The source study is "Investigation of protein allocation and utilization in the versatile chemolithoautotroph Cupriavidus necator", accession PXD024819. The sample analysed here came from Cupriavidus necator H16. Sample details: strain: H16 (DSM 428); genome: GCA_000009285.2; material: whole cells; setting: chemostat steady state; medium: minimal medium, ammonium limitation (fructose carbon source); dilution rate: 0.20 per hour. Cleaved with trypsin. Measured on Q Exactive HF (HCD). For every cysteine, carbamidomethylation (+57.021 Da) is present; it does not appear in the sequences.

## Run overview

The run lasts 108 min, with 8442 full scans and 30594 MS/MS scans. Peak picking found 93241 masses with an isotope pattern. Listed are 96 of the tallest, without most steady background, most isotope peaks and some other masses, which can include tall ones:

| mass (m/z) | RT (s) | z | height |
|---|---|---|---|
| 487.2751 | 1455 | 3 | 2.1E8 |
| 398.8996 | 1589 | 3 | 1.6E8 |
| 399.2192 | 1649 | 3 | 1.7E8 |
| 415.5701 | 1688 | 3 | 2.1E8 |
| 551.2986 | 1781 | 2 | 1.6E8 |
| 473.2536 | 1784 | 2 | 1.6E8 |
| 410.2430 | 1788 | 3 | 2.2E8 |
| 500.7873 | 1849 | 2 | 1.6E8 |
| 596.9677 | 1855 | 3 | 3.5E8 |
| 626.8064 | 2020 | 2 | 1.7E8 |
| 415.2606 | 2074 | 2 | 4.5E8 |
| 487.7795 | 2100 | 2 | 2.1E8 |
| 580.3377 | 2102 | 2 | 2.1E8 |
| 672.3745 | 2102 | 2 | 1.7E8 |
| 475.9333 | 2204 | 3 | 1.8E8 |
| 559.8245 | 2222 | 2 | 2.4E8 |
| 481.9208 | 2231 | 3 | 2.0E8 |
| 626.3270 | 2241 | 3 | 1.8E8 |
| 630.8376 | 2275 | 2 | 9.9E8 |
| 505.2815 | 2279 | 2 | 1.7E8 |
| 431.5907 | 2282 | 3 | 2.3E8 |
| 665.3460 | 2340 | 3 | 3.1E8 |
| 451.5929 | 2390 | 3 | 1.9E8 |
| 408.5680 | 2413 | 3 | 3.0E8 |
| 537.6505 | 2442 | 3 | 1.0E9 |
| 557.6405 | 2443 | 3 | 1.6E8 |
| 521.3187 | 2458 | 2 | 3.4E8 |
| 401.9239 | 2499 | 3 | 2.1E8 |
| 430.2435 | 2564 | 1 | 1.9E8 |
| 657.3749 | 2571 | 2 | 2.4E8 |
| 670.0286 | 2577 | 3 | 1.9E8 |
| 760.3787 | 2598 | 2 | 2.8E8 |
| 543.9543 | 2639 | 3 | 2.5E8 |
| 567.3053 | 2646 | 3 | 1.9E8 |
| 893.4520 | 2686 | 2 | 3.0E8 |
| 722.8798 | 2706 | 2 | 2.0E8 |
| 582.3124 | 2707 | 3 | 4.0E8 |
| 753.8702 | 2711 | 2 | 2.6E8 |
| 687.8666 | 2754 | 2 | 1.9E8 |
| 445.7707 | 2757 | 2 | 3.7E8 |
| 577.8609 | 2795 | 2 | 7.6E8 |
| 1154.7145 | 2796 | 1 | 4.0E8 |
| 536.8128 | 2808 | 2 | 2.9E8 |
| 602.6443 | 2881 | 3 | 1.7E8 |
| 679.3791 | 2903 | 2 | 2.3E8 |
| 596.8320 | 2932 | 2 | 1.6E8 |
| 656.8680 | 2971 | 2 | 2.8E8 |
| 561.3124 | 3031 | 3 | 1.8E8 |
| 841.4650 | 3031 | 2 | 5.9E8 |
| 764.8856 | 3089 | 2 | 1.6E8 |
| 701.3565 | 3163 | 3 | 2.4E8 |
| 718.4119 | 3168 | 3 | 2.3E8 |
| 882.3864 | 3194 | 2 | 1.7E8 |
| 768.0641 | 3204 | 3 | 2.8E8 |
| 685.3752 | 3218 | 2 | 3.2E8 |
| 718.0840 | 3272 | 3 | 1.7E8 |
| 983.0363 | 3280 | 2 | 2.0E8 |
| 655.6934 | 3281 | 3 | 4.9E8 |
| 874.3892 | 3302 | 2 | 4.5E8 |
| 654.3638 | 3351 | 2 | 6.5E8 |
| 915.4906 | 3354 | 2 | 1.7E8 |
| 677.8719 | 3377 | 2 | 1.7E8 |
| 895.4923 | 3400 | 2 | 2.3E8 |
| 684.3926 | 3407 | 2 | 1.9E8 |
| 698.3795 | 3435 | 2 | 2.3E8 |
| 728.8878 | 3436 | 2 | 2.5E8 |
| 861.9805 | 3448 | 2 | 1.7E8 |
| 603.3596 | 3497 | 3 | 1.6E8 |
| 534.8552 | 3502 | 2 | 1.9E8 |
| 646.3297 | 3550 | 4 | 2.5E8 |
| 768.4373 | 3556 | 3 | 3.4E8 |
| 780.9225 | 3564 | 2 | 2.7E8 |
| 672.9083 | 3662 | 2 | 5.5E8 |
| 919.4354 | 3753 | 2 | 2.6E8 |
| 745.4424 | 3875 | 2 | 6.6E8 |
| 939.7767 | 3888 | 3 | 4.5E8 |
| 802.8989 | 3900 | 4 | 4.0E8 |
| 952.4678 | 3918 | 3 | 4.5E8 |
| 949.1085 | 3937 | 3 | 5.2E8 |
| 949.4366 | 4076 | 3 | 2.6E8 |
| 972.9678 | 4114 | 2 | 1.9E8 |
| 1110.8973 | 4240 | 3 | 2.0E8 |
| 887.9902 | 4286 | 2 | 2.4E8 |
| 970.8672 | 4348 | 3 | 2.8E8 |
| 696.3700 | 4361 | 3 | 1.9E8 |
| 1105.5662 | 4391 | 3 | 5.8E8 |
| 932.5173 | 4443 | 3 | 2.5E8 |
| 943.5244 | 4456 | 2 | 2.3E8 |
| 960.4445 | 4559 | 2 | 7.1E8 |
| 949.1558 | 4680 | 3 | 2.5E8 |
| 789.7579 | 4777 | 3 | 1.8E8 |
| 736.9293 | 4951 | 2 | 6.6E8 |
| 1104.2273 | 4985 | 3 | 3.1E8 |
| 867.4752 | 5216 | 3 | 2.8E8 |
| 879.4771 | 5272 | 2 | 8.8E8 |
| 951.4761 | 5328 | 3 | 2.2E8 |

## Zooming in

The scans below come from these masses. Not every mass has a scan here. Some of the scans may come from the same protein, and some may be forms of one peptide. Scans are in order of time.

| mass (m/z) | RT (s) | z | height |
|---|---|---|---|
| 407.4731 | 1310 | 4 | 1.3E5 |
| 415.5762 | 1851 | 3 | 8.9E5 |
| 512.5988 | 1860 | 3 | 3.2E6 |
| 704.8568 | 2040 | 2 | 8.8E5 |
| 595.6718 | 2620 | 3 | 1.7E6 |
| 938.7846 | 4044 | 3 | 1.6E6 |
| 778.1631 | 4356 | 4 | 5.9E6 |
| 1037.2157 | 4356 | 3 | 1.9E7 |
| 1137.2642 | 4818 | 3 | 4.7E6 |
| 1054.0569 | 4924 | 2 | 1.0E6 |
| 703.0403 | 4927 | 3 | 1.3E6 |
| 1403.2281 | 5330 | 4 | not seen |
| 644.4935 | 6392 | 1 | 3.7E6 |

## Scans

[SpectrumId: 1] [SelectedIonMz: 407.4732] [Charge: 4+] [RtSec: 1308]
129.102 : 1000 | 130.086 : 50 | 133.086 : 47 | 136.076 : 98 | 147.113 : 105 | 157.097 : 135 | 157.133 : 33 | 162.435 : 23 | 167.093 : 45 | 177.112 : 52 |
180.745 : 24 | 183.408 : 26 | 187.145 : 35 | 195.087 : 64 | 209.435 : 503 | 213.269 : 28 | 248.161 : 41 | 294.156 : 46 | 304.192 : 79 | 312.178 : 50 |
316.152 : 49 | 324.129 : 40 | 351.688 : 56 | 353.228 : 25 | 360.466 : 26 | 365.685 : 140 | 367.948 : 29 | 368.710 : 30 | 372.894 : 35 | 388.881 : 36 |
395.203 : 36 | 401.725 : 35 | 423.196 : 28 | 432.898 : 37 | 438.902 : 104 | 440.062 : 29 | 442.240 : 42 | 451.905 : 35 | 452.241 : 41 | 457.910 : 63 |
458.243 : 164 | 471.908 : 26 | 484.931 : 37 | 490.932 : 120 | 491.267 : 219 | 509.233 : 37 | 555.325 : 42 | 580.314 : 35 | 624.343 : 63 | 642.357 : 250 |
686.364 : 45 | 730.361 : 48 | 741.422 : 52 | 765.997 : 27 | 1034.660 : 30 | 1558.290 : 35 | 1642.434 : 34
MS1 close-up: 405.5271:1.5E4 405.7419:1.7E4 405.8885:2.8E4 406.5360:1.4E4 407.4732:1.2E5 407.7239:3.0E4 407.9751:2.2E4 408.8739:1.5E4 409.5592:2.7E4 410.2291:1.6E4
Annotation: {"147.113": "y1", "248.161": "y2", "442.240": "y4", "555.325": "y5", "642.357": "y6", "741.422": "y7", "438.902": "y12 3+", "686.364": "y13 2+", "457.910": "y13 3+", "490.932": "y14 3+", "157.097": "b2", "130.086": "y1-NH3", "624.343": "y6-H2O", "580.314": "y11-H2O 2+", "129.102": "a2", "167.093": "internal GH-CO", "195.087": "internal GH", "294.156": "internal VGH", "324.129": "internal GHE", "395.203": "internal SLGH", "423.196": "internal VGHE"}
Possible peptides:
#1 GVVGHEIGHVSLGHTK 99%

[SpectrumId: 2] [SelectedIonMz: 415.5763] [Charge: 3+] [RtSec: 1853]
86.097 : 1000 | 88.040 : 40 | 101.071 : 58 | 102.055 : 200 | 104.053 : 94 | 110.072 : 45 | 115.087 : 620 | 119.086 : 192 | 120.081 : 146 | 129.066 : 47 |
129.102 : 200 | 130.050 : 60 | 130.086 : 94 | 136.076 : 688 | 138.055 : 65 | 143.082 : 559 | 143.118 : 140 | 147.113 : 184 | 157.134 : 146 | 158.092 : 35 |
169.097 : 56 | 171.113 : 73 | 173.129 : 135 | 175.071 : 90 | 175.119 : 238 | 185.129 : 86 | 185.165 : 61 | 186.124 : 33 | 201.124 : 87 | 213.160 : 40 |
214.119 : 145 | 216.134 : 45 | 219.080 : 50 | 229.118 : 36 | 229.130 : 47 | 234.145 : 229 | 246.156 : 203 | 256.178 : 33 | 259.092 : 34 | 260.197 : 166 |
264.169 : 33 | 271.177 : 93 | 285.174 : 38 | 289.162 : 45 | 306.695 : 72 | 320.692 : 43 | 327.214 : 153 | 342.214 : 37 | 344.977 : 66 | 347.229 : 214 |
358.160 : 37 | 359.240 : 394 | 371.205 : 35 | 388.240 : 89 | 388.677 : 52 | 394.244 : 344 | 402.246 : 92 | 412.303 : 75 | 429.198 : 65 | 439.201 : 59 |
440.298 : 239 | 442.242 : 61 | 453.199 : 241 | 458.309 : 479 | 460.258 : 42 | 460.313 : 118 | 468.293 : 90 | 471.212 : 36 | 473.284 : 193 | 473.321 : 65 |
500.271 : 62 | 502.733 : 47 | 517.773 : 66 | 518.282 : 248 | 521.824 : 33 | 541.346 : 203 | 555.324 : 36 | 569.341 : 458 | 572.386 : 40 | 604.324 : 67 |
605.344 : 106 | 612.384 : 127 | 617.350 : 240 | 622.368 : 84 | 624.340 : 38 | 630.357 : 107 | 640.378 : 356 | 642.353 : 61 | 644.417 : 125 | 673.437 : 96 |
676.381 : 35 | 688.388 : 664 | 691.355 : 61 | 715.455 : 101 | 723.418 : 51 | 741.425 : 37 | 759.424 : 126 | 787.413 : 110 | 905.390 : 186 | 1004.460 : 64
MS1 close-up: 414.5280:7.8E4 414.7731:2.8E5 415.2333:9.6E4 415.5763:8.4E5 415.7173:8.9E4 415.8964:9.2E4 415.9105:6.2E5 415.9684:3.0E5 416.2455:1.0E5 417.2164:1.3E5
Annotation: {"175.119": "y1", "605.344": "y5", "676.381": "y6", "213.160": "b2", "569.341": "b5", "640.378": "b6", "158.092": "y1-NH3", "622.368": "b6-H2O", "185.165": "a2", "612.384": "a6", "86.097": "imm(L/I)", "136.076": "imm(Y)"}
Possible peptides:
#1 LVWGLAAVPYR 75%
#2 another sequence or form 25%

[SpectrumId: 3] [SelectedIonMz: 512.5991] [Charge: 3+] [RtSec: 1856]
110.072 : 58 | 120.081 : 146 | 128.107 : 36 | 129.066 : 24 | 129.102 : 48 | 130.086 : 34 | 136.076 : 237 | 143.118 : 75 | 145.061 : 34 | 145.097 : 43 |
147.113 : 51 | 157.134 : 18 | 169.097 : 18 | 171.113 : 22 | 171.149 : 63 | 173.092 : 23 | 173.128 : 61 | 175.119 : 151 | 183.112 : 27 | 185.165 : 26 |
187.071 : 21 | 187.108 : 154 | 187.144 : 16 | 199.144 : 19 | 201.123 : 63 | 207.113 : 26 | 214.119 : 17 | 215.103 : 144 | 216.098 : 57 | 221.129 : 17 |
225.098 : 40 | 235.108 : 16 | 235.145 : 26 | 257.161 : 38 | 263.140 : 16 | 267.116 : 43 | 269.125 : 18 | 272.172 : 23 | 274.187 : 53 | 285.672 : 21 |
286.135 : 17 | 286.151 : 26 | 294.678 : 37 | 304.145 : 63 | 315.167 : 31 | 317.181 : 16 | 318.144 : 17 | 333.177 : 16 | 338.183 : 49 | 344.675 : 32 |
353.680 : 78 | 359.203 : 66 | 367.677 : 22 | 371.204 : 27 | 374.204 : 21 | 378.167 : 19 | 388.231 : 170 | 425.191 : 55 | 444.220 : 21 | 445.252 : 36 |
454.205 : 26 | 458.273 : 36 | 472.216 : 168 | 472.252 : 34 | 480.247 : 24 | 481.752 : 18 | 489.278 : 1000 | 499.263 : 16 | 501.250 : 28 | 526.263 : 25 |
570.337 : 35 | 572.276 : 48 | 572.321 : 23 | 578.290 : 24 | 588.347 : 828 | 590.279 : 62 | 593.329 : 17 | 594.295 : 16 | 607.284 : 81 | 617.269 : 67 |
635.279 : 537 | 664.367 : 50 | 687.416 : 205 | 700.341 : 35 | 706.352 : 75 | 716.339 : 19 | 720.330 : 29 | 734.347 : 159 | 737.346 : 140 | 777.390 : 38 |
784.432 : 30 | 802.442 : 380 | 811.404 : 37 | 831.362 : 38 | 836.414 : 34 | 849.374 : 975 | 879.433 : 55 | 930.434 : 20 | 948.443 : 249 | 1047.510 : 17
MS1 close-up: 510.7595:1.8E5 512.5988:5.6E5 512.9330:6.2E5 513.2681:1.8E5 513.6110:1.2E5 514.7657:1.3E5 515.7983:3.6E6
Annotation: {"175.119": "y1", "274.187": "y2", "388.231": "y3", "489.278": "y4", "588.347": "y5", "294.678": "y5 2+", "687.416": "y6", "802.442": "y7", "286.151": "b2", "472.216": "b4", "635.279": "b5", "318.144": "b5 2+", "734.347": "b6", "367.677": "b6 2+", "849.374": "b7", "425.191": "b7 2+", "948.443": "b8", "1047.510": "b9", "257.161": "y2-NH3", "371.204": "y3-NH3", "472.252": "y4-NH3", "570.337": "y5-H2O", "285.672": "y5-H2O 2+", "784.432": "y7-H2O", "269.125": "b2-NH3", "454.205": "b4-H2O", "617.269": "b5-H2O", "716.339": "b6-H2O", "831.362": "b7-H2O", "930.434": "b8-H2O", "444.220": "a4", "607.284": "a5", "706.352": "a6", "171.149": "internal VV-CO", "173.128": "internal VT-CO", "183.112": "internal VT-H2O", "187.071": "internal GE", "187.108": "internal VD-CO", "199.144": "internal VV", "201.123": "internal VT", "214.119": "internal NV", "215.103": "internal VD", "216.098": "internal TN", "235.145": "internal YV-CO", "263.140": "internal YV", "315.167": "internal VTN", "378.167": "internal YVD", "136.076": "imm(Y)"}
Possible peptides:
#1 ERGEYVDVVTNVR 99%

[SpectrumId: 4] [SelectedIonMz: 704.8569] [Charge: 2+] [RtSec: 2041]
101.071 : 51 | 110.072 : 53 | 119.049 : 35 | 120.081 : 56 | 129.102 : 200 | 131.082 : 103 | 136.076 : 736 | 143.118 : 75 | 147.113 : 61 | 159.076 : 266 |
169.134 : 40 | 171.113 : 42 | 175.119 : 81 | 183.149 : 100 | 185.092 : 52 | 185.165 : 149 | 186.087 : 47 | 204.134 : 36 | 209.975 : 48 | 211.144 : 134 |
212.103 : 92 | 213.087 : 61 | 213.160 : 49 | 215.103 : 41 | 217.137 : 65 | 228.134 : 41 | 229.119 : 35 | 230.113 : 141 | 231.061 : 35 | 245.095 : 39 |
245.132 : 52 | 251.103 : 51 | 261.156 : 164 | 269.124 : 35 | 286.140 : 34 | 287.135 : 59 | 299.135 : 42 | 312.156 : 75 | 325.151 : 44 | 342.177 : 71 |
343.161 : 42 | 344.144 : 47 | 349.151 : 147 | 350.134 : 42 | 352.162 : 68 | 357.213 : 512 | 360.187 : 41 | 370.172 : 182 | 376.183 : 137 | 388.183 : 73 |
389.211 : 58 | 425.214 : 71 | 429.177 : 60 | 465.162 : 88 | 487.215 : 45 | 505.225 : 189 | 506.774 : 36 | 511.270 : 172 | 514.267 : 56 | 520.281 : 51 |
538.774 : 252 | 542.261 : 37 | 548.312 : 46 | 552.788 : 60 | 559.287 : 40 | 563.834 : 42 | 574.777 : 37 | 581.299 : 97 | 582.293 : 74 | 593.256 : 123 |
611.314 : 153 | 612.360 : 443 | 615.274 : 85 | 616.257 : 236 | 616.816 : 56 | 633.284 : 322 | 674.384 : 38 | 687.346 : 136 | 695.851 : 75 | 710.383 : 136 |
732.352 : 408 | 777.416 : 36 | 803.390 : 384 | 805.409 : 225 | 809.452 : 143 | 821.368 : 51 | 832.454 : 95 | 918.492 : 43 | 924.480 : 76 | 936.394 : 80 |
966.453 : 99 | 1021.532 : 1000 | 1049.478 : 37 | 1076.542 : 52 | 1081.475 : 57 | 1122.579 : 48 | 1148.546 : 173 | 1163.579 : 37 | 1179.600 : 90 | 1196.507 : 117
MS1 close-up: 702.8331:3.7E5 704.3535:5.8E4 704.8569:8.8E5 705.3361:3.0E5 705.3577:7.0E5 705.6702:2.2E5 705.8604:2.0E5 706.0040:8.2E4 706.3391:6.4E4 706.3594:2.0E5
Annotation: {"175.119": "y1", "425.214": "y3", "611.314": "y5", "710.383": "y6", "809.452": "y7", "924.480": "y8", "1021.532": "y9", "511.270": "y9 2+", "1122.579": "y10", "1179.600": "y11", "159.076": "b2", "230.113": "b3", "287.135": "b4", "388.183": "b5", "552.788": "y10-H2O 2+", "581.299": "y11-H2O 2+", "616.816": "y12-H2O 2+", "212.103": "b3-H2O", "269.124": "b4-H2O", "370.172": "b5-H2O", "131.082": "a2", "360.187": "a5", "695.851": "precursor-H2O 2+", "312.156": "internal PDV", "136.076": "imm(Y)"}
Possible peptides:
#1 SAAGTPDVVSVSYR 99%
Probably mixed in: VLKDEGYIDDYAVQEDGGK [z=3] - y1 147.113, y2 204.134, b2 213.160, y3 261.156, y4 376.183, y5 505.225, y6 633.284, y7 732.352, y8 803.390, b7 805.409, b8 918.492, y9 966.453, y10 1081.475, b10 1148.546, y11 1196.507

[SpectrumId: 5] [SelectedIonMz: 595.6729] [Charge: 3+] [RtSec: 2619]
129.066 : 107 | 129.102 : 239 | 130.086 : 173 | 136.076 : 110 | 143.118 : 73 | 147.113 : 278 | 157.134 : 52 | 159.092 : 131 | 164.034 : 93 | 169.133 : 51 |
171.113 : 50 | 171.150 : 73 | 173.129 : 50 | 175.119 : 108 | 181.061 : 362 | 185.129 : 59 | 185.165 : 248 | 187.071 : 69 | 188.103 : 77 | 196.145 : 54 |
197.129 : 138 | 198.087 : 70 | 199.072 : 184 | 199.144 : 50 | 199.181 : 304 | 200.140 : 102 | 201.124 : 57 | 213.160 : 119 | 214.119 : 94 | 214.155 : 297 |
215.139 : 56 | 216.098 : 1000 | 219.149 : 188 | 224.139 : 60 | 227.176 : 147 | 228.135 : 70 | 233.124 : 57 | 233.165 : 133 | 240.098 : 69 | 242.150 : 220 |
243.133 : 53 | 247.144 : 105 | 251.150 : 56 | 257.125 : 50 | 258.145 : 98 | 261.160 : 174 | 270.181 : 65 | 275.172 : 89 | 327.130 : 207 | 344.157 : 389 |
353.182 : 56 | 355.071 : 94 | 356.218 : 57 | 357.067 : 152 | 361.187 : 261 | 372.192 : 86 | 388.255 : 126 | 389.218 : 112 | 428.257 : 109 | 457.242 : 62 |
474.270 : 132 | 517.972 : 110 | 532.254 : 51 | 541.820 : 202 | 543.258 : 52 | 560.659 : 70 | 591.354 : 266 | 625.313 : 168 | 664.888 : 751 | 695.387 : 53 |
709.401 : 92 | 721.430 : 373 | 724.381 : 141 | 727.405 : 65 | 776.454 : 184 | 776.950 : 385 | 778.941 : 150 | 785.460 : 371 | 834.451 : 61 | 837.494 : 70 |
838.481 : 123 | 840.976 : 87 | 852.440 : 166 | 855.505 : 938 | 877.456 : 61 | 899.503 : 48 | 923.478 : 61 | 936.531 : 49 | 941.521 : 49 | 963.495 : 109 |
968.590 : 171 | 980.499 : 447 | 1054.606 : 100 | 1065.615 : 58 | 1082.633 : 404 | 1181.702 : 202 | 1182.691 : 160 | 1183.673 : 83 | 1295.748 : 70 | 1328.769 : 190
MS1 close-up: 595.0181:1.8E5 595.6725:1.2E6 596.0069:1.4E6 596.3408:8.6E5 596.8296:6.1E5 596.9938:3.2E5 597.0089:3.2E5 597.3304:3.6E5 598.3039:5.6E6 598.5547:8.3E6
Annotation: {"147.113": "y1", "275.172": "y2", "388.255": "y3", "855.505": "y7", "428.257": "y7 2+", "968.590": "y8", "1082.633": "y9", "541.820": "y9 2+", "1181.702": "y10", "591.354": "y10 2+", "1328.769": "y11", "664.888": "y11 2+", "721.430": "y12 2+", "785.460": "y13 2+", "216.098": "b2", "344.157": "b3", "457.242": "b4", "129.102": "y1-H2O", "130.086": "y1-NH3", "258.145": "y2-NH3", "837.494": "y7-H2O", "838.481": "y7-NH3", "1065.615": "y9-NH3", "776.454": "y13-H2O 2+", "776.950": "y13-NH3 2+", "840.976": "y14-NH3 2+", "198.087": "b2-H2O", "199.072": "b2-NH3", "327.130": "b3-NH3", "188.103": "a2", "169.133": "internal PV-CO", "197.129": "internal PV", "200.140": "internal NL-CO", "214.119": "internal VN", "214.155": "internal QI-CO", "219.149": "internal FV-CO", "228.135": "internal NL", "233.165": "internal IF-CO", "242.150": "internal QI", "247.144": "internal FV", "257.125": "internal QQ", "261.160": "internal IF", "361.187": "internal FVN", "389.218": "internal QIF", "474.270": "internal IFVN", "709.401": "internal PVRDLQ"}
Possible peptides:
#1 SQQIFVNLPVRDLQK 99%

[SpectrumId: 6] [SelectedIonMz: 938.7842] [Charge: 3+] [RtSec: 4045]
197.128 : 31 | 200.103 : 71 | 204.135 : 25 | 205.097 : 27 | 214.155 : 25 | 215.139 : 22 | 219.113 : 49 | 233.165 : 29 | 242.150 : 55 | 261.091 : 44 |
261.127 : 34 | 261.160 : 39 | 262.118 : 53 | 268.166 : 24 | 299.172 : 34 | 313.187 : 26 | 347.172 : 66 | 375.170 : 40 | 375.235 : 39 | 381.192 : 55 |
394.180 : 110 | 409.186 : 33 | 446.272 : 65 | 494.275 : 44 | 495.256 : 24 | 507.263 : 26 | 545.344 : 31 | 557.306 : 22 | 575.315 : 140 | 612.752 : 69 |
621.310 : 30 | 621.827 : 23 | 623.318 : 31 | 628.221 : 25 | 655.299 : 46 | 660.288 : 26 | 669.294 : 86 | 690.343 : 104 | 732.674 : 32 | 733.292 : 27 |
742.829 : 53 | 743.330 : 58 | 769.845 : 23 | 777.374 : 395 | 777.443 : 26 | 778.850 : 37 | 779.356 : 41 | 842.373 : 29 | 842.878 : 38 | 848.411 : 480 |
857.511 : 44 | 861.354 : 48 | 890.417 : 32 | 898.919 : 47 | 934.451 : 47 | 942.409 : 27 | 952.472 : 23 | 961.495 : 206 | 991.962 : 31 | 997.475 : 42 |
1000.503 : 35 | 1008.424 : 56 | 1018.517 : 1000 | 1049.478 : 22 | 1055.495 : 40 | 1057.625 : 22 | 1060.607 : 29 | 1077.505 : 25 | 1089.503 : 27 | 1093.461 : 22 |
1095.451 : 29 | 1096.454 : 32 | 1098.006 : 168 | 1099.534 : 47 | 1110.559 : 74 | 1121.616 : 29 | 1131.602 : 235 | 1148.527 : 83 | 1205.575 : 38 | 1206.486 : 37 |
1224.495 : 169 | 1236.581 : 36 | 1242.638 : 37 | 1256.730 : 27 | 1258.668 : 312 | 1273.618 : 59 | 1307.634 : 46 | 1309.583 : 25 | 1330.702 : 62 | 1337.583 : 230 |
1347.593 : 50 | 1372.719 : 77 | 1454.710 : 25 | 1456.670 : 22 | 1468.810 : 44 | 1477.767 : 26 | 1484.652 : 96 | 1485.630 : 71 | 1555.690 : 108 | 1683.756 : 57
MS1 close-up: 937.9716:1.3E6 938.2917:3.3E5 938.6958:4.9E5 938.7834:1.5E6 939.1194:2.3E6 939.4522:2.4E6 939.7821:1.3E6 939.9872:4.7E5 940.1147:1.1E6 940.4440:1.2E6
Annotation: {"375.235": "y3", "446.272": "y4", "575.315": "y5", "690.343": "y6", "777.374": "y7", "848.411": "y8", "961.495": "y9", "1018.517": "y10", "1131.602": "y11", "1330.702": "y13", "1477.767": "y14", "261.091": "b2", "733.292": "b6", "861.354": "b7", "1008.424": "b8", "1095.451": "b9", "1224.495": "b10", "612.752": "b10 2+", "1337.583": "b11", "669.294": "b11 2+", "1484.652": "b12", "742.829": "b12 2+", "1555.690": "b13", "1683.756": "b14", "842.373": "b14 2+", "898.919": "b15 2+", "557.306": "y5-H2O", "1000.503": "y10-H2O", "1242.638": "y12-NH3", "1206.486": "b10-H2O", "660.288": "b11-H2O 2+", "1309.583": "a11", "200.103": "internal AQ", "214.155": "internal QL-CO", "219.113": "internal FA", "233.165": "internal LF-CO", "242.150": "internal QL", "261.160": "internal LF", "299.172": "internal QLG", "313.187": "internal AQL", "347.172": "internal FAQ", "743.330": "b12 2+ 13C", "842.878": "b14 2+ 13C", "1096.454": "b9 13C"}
Possible peptides:
#1 MESTFHQFSELFAQLGLASDEASIR 99%

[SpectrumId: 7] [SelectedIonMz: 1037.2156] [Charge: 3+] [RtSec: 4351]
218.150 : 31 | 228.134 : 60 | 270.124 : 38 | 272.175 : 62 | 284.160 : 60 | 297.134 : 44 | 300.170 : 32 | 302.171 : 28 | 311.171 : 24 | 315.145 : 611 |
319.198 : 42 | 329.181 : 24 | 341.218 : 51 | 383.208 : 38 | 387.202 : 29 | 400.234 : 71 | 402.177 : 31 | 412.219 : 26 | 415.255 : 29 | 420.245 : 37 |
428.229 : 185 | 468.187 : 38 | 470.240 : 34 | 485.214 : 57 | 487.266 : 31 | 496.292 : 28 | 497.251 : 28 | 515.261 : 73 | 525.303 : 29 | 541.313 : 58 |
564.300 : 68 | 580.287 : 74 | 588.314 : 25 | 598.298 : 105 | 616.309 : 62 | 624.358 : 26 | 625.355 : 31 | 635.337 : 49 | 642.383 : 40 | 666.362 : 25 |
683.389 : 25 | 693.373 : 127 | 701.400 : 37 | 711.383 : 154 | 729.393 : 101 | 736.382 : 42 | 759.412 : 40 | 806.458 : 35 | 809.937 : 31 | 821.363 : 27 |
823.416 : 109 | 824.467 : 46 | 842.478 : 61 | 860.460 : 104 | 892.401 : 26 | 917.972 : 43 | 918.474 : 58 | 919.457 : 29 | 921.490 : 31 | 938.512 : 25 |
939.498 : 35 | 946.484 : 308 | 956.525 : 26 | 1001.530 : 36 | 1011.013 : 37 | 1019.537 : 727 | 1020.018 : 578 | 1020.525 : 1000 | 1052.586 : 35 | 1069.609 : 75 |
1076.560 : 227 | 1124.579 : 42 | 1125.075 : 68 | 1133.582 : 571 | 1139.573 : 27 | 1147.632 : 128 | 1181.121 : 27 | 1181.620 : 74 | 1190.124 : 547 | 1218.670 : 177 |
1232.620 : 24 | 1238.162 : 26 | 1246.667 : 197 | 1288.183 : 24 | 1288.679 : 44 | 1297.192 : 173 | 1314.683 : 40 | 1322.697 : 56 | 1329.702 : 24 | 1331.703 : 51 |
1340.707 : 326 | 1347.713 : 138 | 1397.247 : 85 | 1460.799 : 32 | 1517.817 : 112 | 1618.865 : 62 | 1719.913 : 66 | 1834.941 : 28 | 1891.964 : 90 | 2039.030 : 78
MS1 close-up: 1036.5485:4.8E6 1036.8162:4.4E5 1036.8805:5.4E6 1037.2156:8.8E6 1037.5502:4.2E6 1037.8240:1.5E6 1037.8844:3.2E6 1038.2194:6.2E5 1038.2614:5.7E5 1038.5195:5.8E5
Annotation: {"218.150": "y2", "319.198": "y3", "420.245": "y4", "564.300": "y6", "635.337": "y7", "736.382": "y8", "823.416": "y9", "1019.537": "y11", "1147.632": "y12", "1218.670": "y13", "1347.713": "y14", "1460.799": "y15", "1517.817": "y16", "759.412": "y16 2+", "1618.865": "y17", "809.937": "y17 2+", "1719.913": "y18", "860.460": "y18 2+", "1834.941": "y19", "917.972": "y19 2+", "1891.964": "y20", "946.484": "y20 2+", "2039.030": "y21", "1020.018": "y21 2+", "1076.560": "y22 2+", "1133.582": "y23 2+", "1190.124": "y24 2+", "1246.667": "y25 2+", "1297.192": "y26 2+", "1340.707": "y27 2+", "1397.247": "y28 2+", "315.145": "b3", "428.229": "b4", "515.261": "b5", "616.309": "b6", "729.393": "b7", "842.478": "b8", "956.525": "b9", "1069.609": "b10", "302.171": "y3-NH3", "1001.530": "y11-H2O", "1329.702": "y14-H2O", "1011.013": "y21-H2O 2+", "1124.579": "y23-H2O 2+", "1125.075": "y23-NH3 2+", "1181.121": "y24-H2O 2+", "1181.620": "y24-NH3 2+", "1238.162": "y25-NH3 2+", "1288.183": "y26-H2O 2+", "1288.679": "y26-NH3 2+", "1331.703": "y27-H2O 2+", "297.134": "b3-H2O", "497.251": "b5-H2O", "598.298": "b6-H2O", "711.383": "b7-H2O", "824.467": "b8-H2O", "938.512": "b9-H2O", "939.498": "b9-NH3", "1052.586": "b10-NH3", "400.234": "a4", "487.266": "a5", "588.314": "a6", "701.400": "a7", "228.134": "internal LN", "272.175": "internal WL-CO", "284.160": "internal PVS", "300.170": "internal WL", "311.171": "internal EAK-H2O", "329.181": "internal EAK", "341.218": "internal LLN", "387.202": "internal WLS", "415.255": "internal LSTL", "918.474": "y19 2+ 13C", "1020.525": "y21 2+ 13C"}
Possible peptides:
#1 GAWLSTLLNIFGDTTGLEAKPVSTAGSTTAK with an M+2 precursor 99%

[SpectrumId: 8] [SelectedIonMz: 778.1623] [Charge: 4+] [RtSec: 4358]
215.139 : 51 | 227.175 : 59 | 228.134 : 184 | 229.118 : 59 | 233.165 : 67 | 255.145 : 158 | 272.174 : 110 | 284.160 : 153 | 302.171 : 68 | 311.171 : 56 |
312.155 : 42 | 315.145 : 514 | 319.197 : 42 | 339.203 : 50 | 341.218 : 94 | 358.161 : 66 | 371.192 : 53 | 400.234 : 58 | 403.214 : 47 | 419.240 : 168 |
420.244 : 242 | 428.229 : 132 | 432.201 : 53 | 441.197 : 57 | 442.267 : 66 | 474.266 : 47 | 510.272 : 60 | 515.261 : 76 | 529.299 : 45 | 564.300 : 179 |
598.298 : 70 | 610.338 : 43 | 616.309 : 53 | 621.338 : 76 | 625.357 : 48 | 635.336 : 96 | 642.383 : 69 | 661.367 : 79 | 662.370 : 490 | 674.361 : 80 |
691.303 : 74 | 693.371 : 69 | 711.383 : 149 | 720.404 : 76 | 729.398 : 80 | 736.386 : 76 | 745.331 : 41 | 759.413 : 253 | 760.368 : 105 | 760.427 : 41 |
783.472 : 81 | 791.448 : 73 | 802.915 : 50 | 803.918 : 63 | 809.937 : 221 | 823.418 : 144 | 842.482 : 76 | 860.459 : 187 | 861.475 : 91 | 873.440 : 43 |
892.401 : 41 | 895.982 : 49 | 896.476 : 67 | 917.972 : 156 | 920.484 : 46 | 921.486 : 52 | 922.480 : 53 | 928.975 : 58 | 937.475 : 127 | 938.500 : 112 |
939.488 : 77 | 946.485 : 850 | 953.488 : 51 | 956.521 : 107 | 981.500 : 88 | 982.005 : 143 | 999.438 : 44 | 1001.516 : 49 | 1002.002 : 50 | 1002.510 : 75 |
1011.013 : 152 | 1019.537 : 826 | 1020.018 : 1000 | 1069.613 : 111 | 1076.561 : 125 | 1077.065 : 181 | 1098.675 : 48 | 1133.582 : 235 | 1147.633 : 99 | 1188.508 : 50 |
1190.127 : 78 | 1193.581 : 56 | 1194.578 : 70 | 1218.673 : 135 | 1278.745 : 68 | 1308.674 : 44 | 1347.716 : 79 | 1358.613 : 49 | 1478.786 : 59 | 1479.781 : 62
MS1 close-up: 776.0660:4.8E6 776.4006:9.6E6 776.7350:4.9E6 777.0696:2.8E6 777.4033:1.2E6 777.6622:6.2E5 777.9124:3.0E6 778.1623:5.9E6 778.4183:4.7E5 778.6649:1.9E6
Annotation: {"319.197": "y3", "420.244": "y4", "564.300": "y6", "635.336": "y7", "736.386": "y8", "823.418": "y9", "922.480": "y10", "1019.537": "y11", "510.272": "y11 2+", "1147.633": "y12", "1218.673": "y13", "1347.716": "y14", "674.361": "y14 2+", "759.413": "y16 2+", "809.937": "y17 2+", "860.459": "y18 2+", "917.972": "y19 2+", "946.485": "y20 2+", "1020.018": "y21 2+", "1076.561": "y22 2+", "1133.582": "y23 2+", "1190.127": "y24 2+", "315.145": "b3", "428.229": "b4", "515.261": "b5", "616.309": "b6", "729.398": "b7", "842.482": "b8", "956.521": "b9", "1069.613": "b10", "302.171": "y3-NH3", "1002.510": "y11-NH3", "937.475": "y20-H2O 2+", "1011.013": "y21-H2O 2+", "598.298": "b6-H2O", "711.383": "b7-H2O", "939.488": "b9-NH3", "400.234": "a4", "215.139": "internal TL", "227.175": "internal LL", "228.134": "internal LN", "284.160": "internal PVS", "341.218": "internal LLN", "371.192": "internal GLEA", "442.267": "internal TLLN", "1077.065": "y22 2+ 13C"}
Possible peptides:
#1 GAWLSTLLNIFGDTTGLEAKPVSTAGSTTAK with an M+2 precursor 99%

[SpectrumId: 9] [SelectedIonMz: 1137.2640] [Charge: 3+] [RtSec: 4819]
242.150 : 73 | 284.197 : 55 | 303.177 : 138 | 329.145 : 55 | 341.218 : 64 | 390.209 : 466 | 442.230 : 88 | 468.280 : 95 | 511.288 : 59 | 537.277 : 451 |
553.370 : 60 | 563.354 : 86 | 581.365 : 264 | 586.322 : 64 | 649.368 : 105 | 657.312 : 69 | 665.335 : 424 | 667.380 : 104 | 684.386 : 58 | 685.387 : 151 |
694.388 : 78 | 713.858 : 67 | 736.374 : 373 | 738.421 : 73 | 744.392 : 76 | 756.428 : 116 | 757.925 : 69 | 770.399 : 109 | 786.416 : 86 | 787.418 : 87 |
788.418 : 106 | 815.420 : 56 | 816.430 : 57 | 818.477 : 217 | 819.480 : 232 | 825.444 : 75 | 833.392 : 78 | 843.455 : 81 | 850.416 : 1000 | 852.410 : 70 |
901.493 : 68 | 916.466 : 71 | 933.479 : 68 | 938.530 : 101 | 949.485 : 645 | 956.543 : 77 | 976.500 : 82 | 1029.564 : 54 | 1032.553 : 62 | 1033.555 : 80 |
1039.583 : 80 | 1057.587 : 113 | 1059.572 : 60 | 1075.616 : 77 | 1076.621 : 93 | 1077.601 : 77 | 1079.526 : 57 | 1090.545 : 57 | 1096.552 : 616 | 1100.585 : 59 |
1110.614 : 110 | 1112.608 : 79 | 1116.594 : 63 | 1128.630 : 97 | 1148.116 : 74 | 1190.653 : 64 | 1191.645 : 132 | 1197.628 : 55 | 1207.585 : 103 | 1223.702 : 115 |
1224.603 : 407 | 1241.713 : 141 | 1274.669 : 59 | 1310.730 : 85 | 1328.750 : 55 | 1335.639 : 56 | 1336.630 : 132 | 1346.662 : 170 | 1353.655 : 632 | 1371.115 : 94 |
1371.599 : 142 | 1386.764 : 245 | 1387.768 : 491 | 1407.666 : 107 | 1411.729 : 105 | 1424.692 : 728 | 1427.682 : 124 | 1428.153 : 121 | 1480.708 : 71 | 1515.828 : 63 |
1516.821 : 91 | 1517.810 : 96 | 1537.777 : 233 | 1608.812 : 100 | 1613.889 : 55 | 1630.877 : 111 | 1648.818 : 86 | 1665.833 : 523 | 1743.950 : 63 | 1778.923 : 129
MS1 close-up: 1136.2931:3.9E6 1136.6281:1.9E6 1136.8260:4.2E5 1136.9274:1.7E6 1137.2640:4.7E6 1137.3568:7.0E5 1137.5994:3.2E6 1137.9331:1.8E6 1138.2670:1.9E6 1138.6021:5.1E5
Annotation: {"303.177": "y2", "390.209": "y3", "537.277": "y4", "665.335": "y5", "736.374": "y6", "850.416": "y7", "949.485": "y8", "1096.552": "y9", "1224.603": "y10", "1353.655": "y11", "1424.692": "y12", "1537.777": "y13", "1608.812": "y14", "1665.833": "y15", "1778.923": "y16", "284.197": "b3", "341.218": "b4", "586.322": "b7", "685.387": "b8", "756.428": "b9", "843.455": "b10", "956.543": "b11", "1057.587": "b12", "1128.630": "b13", "1241.713": "b14", "1328.750": "b15", "1630.877": "b18", "1743.950": "b19", "833.392": "y7-NH3", "1079.526": "y9-NH3", "1207.585": "y10-NH3", "1335.639": "y11-H2O", "1336.630": "y11-NH3", "1407.666": "y12-NH3", "1648.818": "y15-NH3", "1274.669": "y24-H2O 2+", "511.288": "b6-H2O", "667.380": "b8-H2O", "738.421": "b9-H2O", "825.444": "b10-H2O", "938.530": "b11-H2O", "1039.583": "b12-H2O", "1110.614": "b13-H2O", "1223.702": "b14-H2O", "1310.730": "b15-H2O", "242.150": "internal QI", "329.145": "internal AEQ", "442.230": "internal LAEQ"}
Possible peptides:
#1 GLLGSTGVASLTALSSSQIGALAEQFVNAQFSQR with an M+1 precursor 99%

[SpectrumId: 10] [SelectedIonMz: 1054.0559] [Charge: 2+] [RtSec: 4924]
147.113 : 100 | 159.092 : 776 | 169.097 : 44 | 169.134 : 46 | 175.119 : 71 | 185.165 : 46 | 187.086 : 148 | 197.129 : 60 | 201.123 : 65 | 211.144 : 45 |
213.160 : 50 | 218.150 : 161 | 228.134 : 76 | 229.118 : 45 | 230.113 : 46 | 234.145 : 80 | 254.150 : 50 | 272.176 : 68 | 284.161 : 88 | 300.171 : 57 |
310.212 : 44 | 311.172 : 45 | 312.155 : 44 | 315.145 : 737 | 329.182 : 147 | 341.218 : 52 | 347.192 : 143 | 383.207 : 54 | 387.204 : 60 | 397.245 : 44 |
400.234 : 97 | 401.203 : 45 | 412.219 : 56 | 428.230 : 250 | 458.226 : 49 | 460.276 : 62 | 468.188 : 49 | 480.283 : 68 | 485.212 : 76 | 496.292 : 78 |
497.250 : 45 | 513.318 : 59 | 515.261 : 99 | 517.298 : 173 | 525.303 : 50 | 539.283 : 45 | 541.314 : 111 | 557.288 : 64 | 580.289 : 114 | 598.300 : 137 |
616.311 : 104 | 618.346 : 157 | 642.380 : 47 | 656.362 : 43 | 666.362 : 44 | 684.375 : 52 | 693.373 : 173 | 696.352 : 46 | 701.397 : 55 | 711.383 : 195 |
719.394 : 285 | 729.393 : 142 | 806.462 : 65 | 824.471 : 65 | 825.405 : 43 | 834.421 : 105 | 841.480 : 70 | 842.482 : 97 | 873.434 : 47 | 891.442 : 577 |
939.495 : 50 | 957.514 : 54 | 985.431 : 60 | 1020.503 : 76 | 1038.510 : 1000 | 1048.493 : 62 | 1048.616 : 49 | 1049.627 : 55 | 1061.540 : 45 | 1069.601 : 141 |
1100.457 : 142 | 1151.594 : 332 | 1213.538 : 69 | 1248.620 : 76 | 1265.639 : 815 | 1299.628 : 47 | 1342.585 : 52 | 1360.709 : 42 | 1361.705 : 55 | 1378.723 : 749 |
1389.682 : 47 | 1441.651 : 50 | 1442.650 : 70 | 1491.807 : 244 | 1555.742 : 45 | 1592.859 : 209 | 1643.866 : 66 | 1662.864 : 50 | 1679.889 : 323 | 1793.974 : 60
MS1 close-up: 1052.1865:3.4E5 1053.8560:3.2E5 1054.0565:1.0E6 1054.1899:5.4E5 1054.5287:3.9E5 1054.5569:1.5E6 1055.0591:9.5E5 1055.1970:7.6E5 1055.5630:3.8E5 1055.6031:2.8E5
Annotation: {"147.113": "y1", "218.150": "y2", "347.192": "y3", "460.276": "y4", "517.298": "y5", "618.346": "y6", "719.394": "y7", "834.421": "y8", "891.442": "y9", "1038.510": "y10", "1151.594": "y11", "1265.639": "y12", "1378.723": "y13", "1491.807": "y14", "1592.859": "y15", "1679.889": "y16", "315.145": "b3", "428.230": "b4", "515.261": "b5", "616.311": "b6", "729.393": "b7", "842.482": "b8", "1069.601": "b10", "201.123": "y2-NH3", "329.182": "y3-H2O", "873.434": "y9-H2O", "1020.503": "y10-H2O", "1248.620": "y12-NH3", "1360.709": "y13-H2O", "1361.705": "y13-NH3", "1662.864": "y16-NH3", "497.250": "b5-H2O", "598.300": "b6-H2O", "711.383": "b7-H2O", "824.471": "b8-H2O", "939.495": "b9-NH3", "400.234": "a4", "701.397": "a7", "228.134": "internal LN", "272.176": "internal WL-CO", "300.171": "internal WL", "341.218": "internal LLN", "387.204": "internal WLS", "401.203": "internal TGLE", "159.092": "imm(W)"}
Possible peptides:
#1 GAWLSTLLNIFGDTTGLEAK 99%

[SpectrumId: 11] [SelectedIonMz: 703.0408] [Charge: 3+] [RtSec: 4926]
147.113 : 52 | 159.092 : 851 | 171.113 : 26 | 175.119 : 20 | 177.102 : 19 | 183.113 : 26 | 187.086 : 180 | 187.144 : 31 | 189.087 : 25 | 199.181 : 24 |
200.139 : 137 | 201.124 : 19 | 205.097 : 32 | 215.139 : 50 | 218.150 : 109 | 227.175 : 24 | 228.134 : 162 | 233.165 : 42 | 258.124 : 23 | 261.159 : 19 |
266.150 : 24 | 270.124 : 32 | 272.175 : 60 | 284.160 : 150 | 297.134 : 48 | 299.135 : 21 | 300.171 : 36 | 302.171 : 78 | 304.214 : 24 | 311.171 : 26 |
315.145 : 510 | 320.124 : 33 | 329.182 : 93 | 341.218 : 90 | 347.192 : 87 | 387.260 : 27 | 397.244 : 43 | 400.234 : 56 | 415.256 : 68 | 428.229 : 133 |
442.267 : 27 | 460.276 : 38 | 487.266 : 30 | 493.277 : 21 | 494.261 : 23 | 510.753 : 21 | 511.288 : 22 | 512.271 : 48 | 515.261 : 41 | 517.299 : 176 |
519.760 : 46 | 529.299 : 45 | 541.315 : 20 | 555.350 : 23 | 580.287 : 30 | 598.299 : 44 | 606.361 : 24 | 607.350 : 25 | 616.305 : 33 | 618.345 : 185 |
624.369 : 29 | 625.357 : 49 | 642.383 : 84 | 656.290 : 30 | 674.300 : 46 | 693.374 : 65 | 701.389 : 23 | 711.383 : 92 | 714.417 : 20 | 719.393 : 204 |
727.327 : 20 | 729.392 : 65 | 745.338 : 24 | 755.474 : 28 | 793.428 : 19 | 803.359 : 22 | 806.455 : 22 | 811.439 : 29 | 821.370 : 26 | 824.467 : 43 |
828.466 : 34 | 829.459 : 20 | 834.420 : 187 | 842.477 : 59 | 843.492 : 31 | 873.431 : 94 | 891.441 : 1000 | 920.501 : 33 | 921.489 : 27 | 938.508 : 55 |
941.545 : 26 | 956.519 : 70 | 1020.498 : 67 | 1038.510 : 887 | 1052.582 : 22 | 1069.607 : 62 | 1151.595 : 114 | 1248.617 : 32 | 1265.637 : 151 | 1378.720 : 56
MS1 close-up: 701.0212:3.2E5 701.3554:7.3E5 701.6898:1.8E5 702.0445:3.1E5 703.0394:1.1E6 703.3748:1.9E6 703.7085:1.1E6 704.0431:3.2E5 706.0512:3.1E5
Same neutral mass as scan 10, in a different charge state and at about the same time. The peaks in common include scan 10's y6, y7, y8, y9, y10, y11, y12 and y13.
Annotation: {"147.113": "y1", "218.150": "y2", "347.192": "y3", "460.276": "y4", "517.299": "y5", "618.345": "y6", "719.393": "y7", "834.420": "y8", "891.441": "y9", "1038.510": "y10", "519.760": "y10 2+", "1151.595": "y11", "1265.637": "y12", "1378.720": "y13", "315.145": "b3", "428.229": "b4", "515.261": "b5", "616.305": "b6", "729.392": "b7", "842.477": "b8", "956.519": "b9", "1069.607": "b10", "200.139": "y2-H2O", "201.124": "y2-NH3", "329.182": "y3-H2O", "442.267": "y4-H2O", "701.389": "y7-H2O", "873.431": "y9-H2O", "1020.498": "y10-H2O", "510.753": "y10-H2O 2+", "1248.617": "y12-NH3", "297.134": "b3-H2O", "598.299": "b6-H2O", "711.383": "b7-H2O", "824.467": "b8-H2O", "938.508": "b9-H2O", "1052.582": "b10-NH3", "400.234": "a4", "487.266": "a5", "171.113": "internal GL", "177.102": "internal FG-CO", "187.144": "internal TL-CO", "189.087": "internal ST", "199.181": "internal LL-CO", "205.097": "internal FG", "215.139": "internal TL", "227.175": "internal LL", "228.134": "internal LN", "233.165": "internal IF-CO", "258.124": "internal AW", "261.159": "internal IF", "272.175": "internal WL-CO", "284.160": "internal LST-H2O", "300.171": "internal WL", "302.171": "internal LST", "320.124": "internal FGD", "341.218": "internal LLN", "415.256": "internal LSTL", "159.092": "imm(W)"}
Possible peptides:
#1 GAWLSTLLNIFGDTTGLEAK 99%

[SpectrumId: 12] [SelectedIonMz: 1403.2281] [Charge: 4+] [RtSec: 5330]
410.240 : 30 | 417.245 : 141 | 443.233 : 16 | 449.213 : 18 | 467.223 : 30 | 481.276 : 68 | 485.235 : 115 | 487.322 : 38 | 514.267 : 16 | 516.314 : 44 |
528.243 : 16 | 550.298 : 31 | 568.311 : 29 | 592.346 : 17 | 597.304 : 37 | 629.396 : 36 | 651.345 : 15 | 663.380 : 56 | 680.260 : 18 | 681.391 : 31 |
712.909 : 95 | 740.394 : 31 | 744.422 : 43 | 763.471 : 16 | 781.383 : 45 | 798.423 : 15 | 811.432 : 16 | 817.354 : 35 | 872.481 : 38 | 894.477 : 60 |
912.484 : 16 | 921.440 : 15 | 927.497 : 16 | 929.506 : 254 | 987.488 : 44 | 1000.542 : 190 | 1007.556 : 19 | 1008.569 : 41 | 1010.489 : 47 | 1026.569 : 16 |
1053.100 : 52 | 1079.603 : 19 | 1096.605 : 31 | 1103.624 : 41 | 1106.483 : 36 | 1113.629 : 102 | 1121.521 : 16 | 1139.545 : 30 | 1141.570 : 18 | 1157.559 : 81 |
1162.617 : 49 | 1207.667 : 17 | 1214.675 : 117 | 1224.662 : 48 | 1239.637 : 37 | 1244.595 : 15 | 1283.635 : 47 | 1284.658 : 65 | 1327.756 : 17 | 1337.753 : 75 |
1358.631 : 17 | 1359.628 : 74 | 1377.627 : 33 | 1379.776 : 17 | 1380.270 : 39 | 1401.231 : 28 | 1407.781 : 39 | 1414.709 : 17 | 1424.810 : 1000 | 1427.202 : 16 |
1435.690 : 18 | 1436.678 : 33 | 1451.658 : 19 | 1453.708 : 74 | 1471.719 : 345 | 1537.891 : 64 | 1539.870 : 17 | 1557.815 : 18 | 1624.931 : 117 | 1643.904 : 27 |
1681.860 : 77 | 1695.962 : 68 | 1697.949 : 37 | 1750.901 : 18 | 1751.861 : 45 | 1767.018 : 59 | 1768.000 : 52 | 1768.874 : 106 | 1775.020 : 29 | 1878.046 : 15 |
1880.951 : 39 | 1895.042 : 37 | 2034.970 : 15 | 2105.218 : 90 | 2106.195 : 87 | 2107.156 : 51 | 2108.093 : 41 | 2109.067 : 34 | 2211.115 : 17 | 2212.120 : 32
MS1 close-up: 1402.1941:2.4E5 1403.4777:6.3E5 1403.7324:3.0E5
Annotation: -
Possible peptides: unknown

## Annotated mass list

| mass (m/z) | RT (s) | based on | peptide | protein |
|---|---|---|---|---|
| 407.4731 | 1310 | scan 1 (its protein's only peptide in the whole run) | GVVGHEIGHVSLGHTK | Peptidase (Q0K7D9) (rests on one peptide) |
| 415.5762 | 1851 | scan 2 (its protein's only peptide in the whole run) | LVWGLAAVPYR (uncertain) | ABC-type transporter, permease component: HAAT family (Q0KBG8), if the peptide is right (rests on one peptide) |
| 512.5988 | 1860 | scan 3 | ERGEYVDVVTNVR | Dipeptidase (A0AAE5ZIC0) |
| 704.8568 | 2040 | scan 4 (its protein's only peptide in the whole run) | SAAGTPDVVSVSYR | Probable extra-cytoplasmic solute receptor (Q0K128) (rests on one peptide) |
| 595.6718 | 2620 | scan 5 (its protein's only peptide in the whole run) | SQQIFVNLPVRDLQK | gloA5 (rests on one peptide) |
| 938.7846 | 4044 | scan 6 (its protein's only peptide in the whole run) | MESTFHQFSELFAQLGLASDEASIR | DUF2789 domain-containing protein (Q0KBN8) (rests on one peptide) |
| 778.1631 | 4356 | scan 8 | GAWLSTLLNIFGDTTGLEAKPVSTAGSTTAK with an M+2 precursor | Dipeptidase (A0AAE5ZIC0) |
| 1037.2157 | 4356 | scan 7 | GAWLSTLLNIFGDTTGLEAKPVSTAGSTTAK with an M+2 precursor | Dipeptidase (A0AAE5ZIC0) |
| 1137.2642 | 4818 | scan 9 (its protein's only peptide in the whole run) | GLLGSTGVASLTALSSSQIGALAEQFVNAQFSQR with an M+1 precursor | Peptidase (Q0K7D9) (rests on one peptide) |
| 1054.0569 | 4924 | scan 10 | GAWLSTLLNIFGDTTGLEAK | Dipeptidase (A0AAE5ZIC0) |
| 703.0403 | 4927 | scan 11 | GAWLSTLLNIFGDTTGLEAK | Dipeptidase (A0AAE5ZIC0) |
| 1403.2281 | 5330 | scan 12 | not assigned | - |
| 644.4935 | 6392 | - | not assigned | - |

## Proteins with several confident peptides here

- Scans 1 and 9: 2 peptides of Peptidase (H16_A3007, Q0K7D9). These scans cover residues 123-138 and 152-185 of its 247 residues.
- Scans 3, 7, 8, 10 and 11: 3 peptides of Dipeptidase (E6A55_24745, A0AAE5ZIC0). These scans cover residues 449-461 and 505-535 of its 587 residues.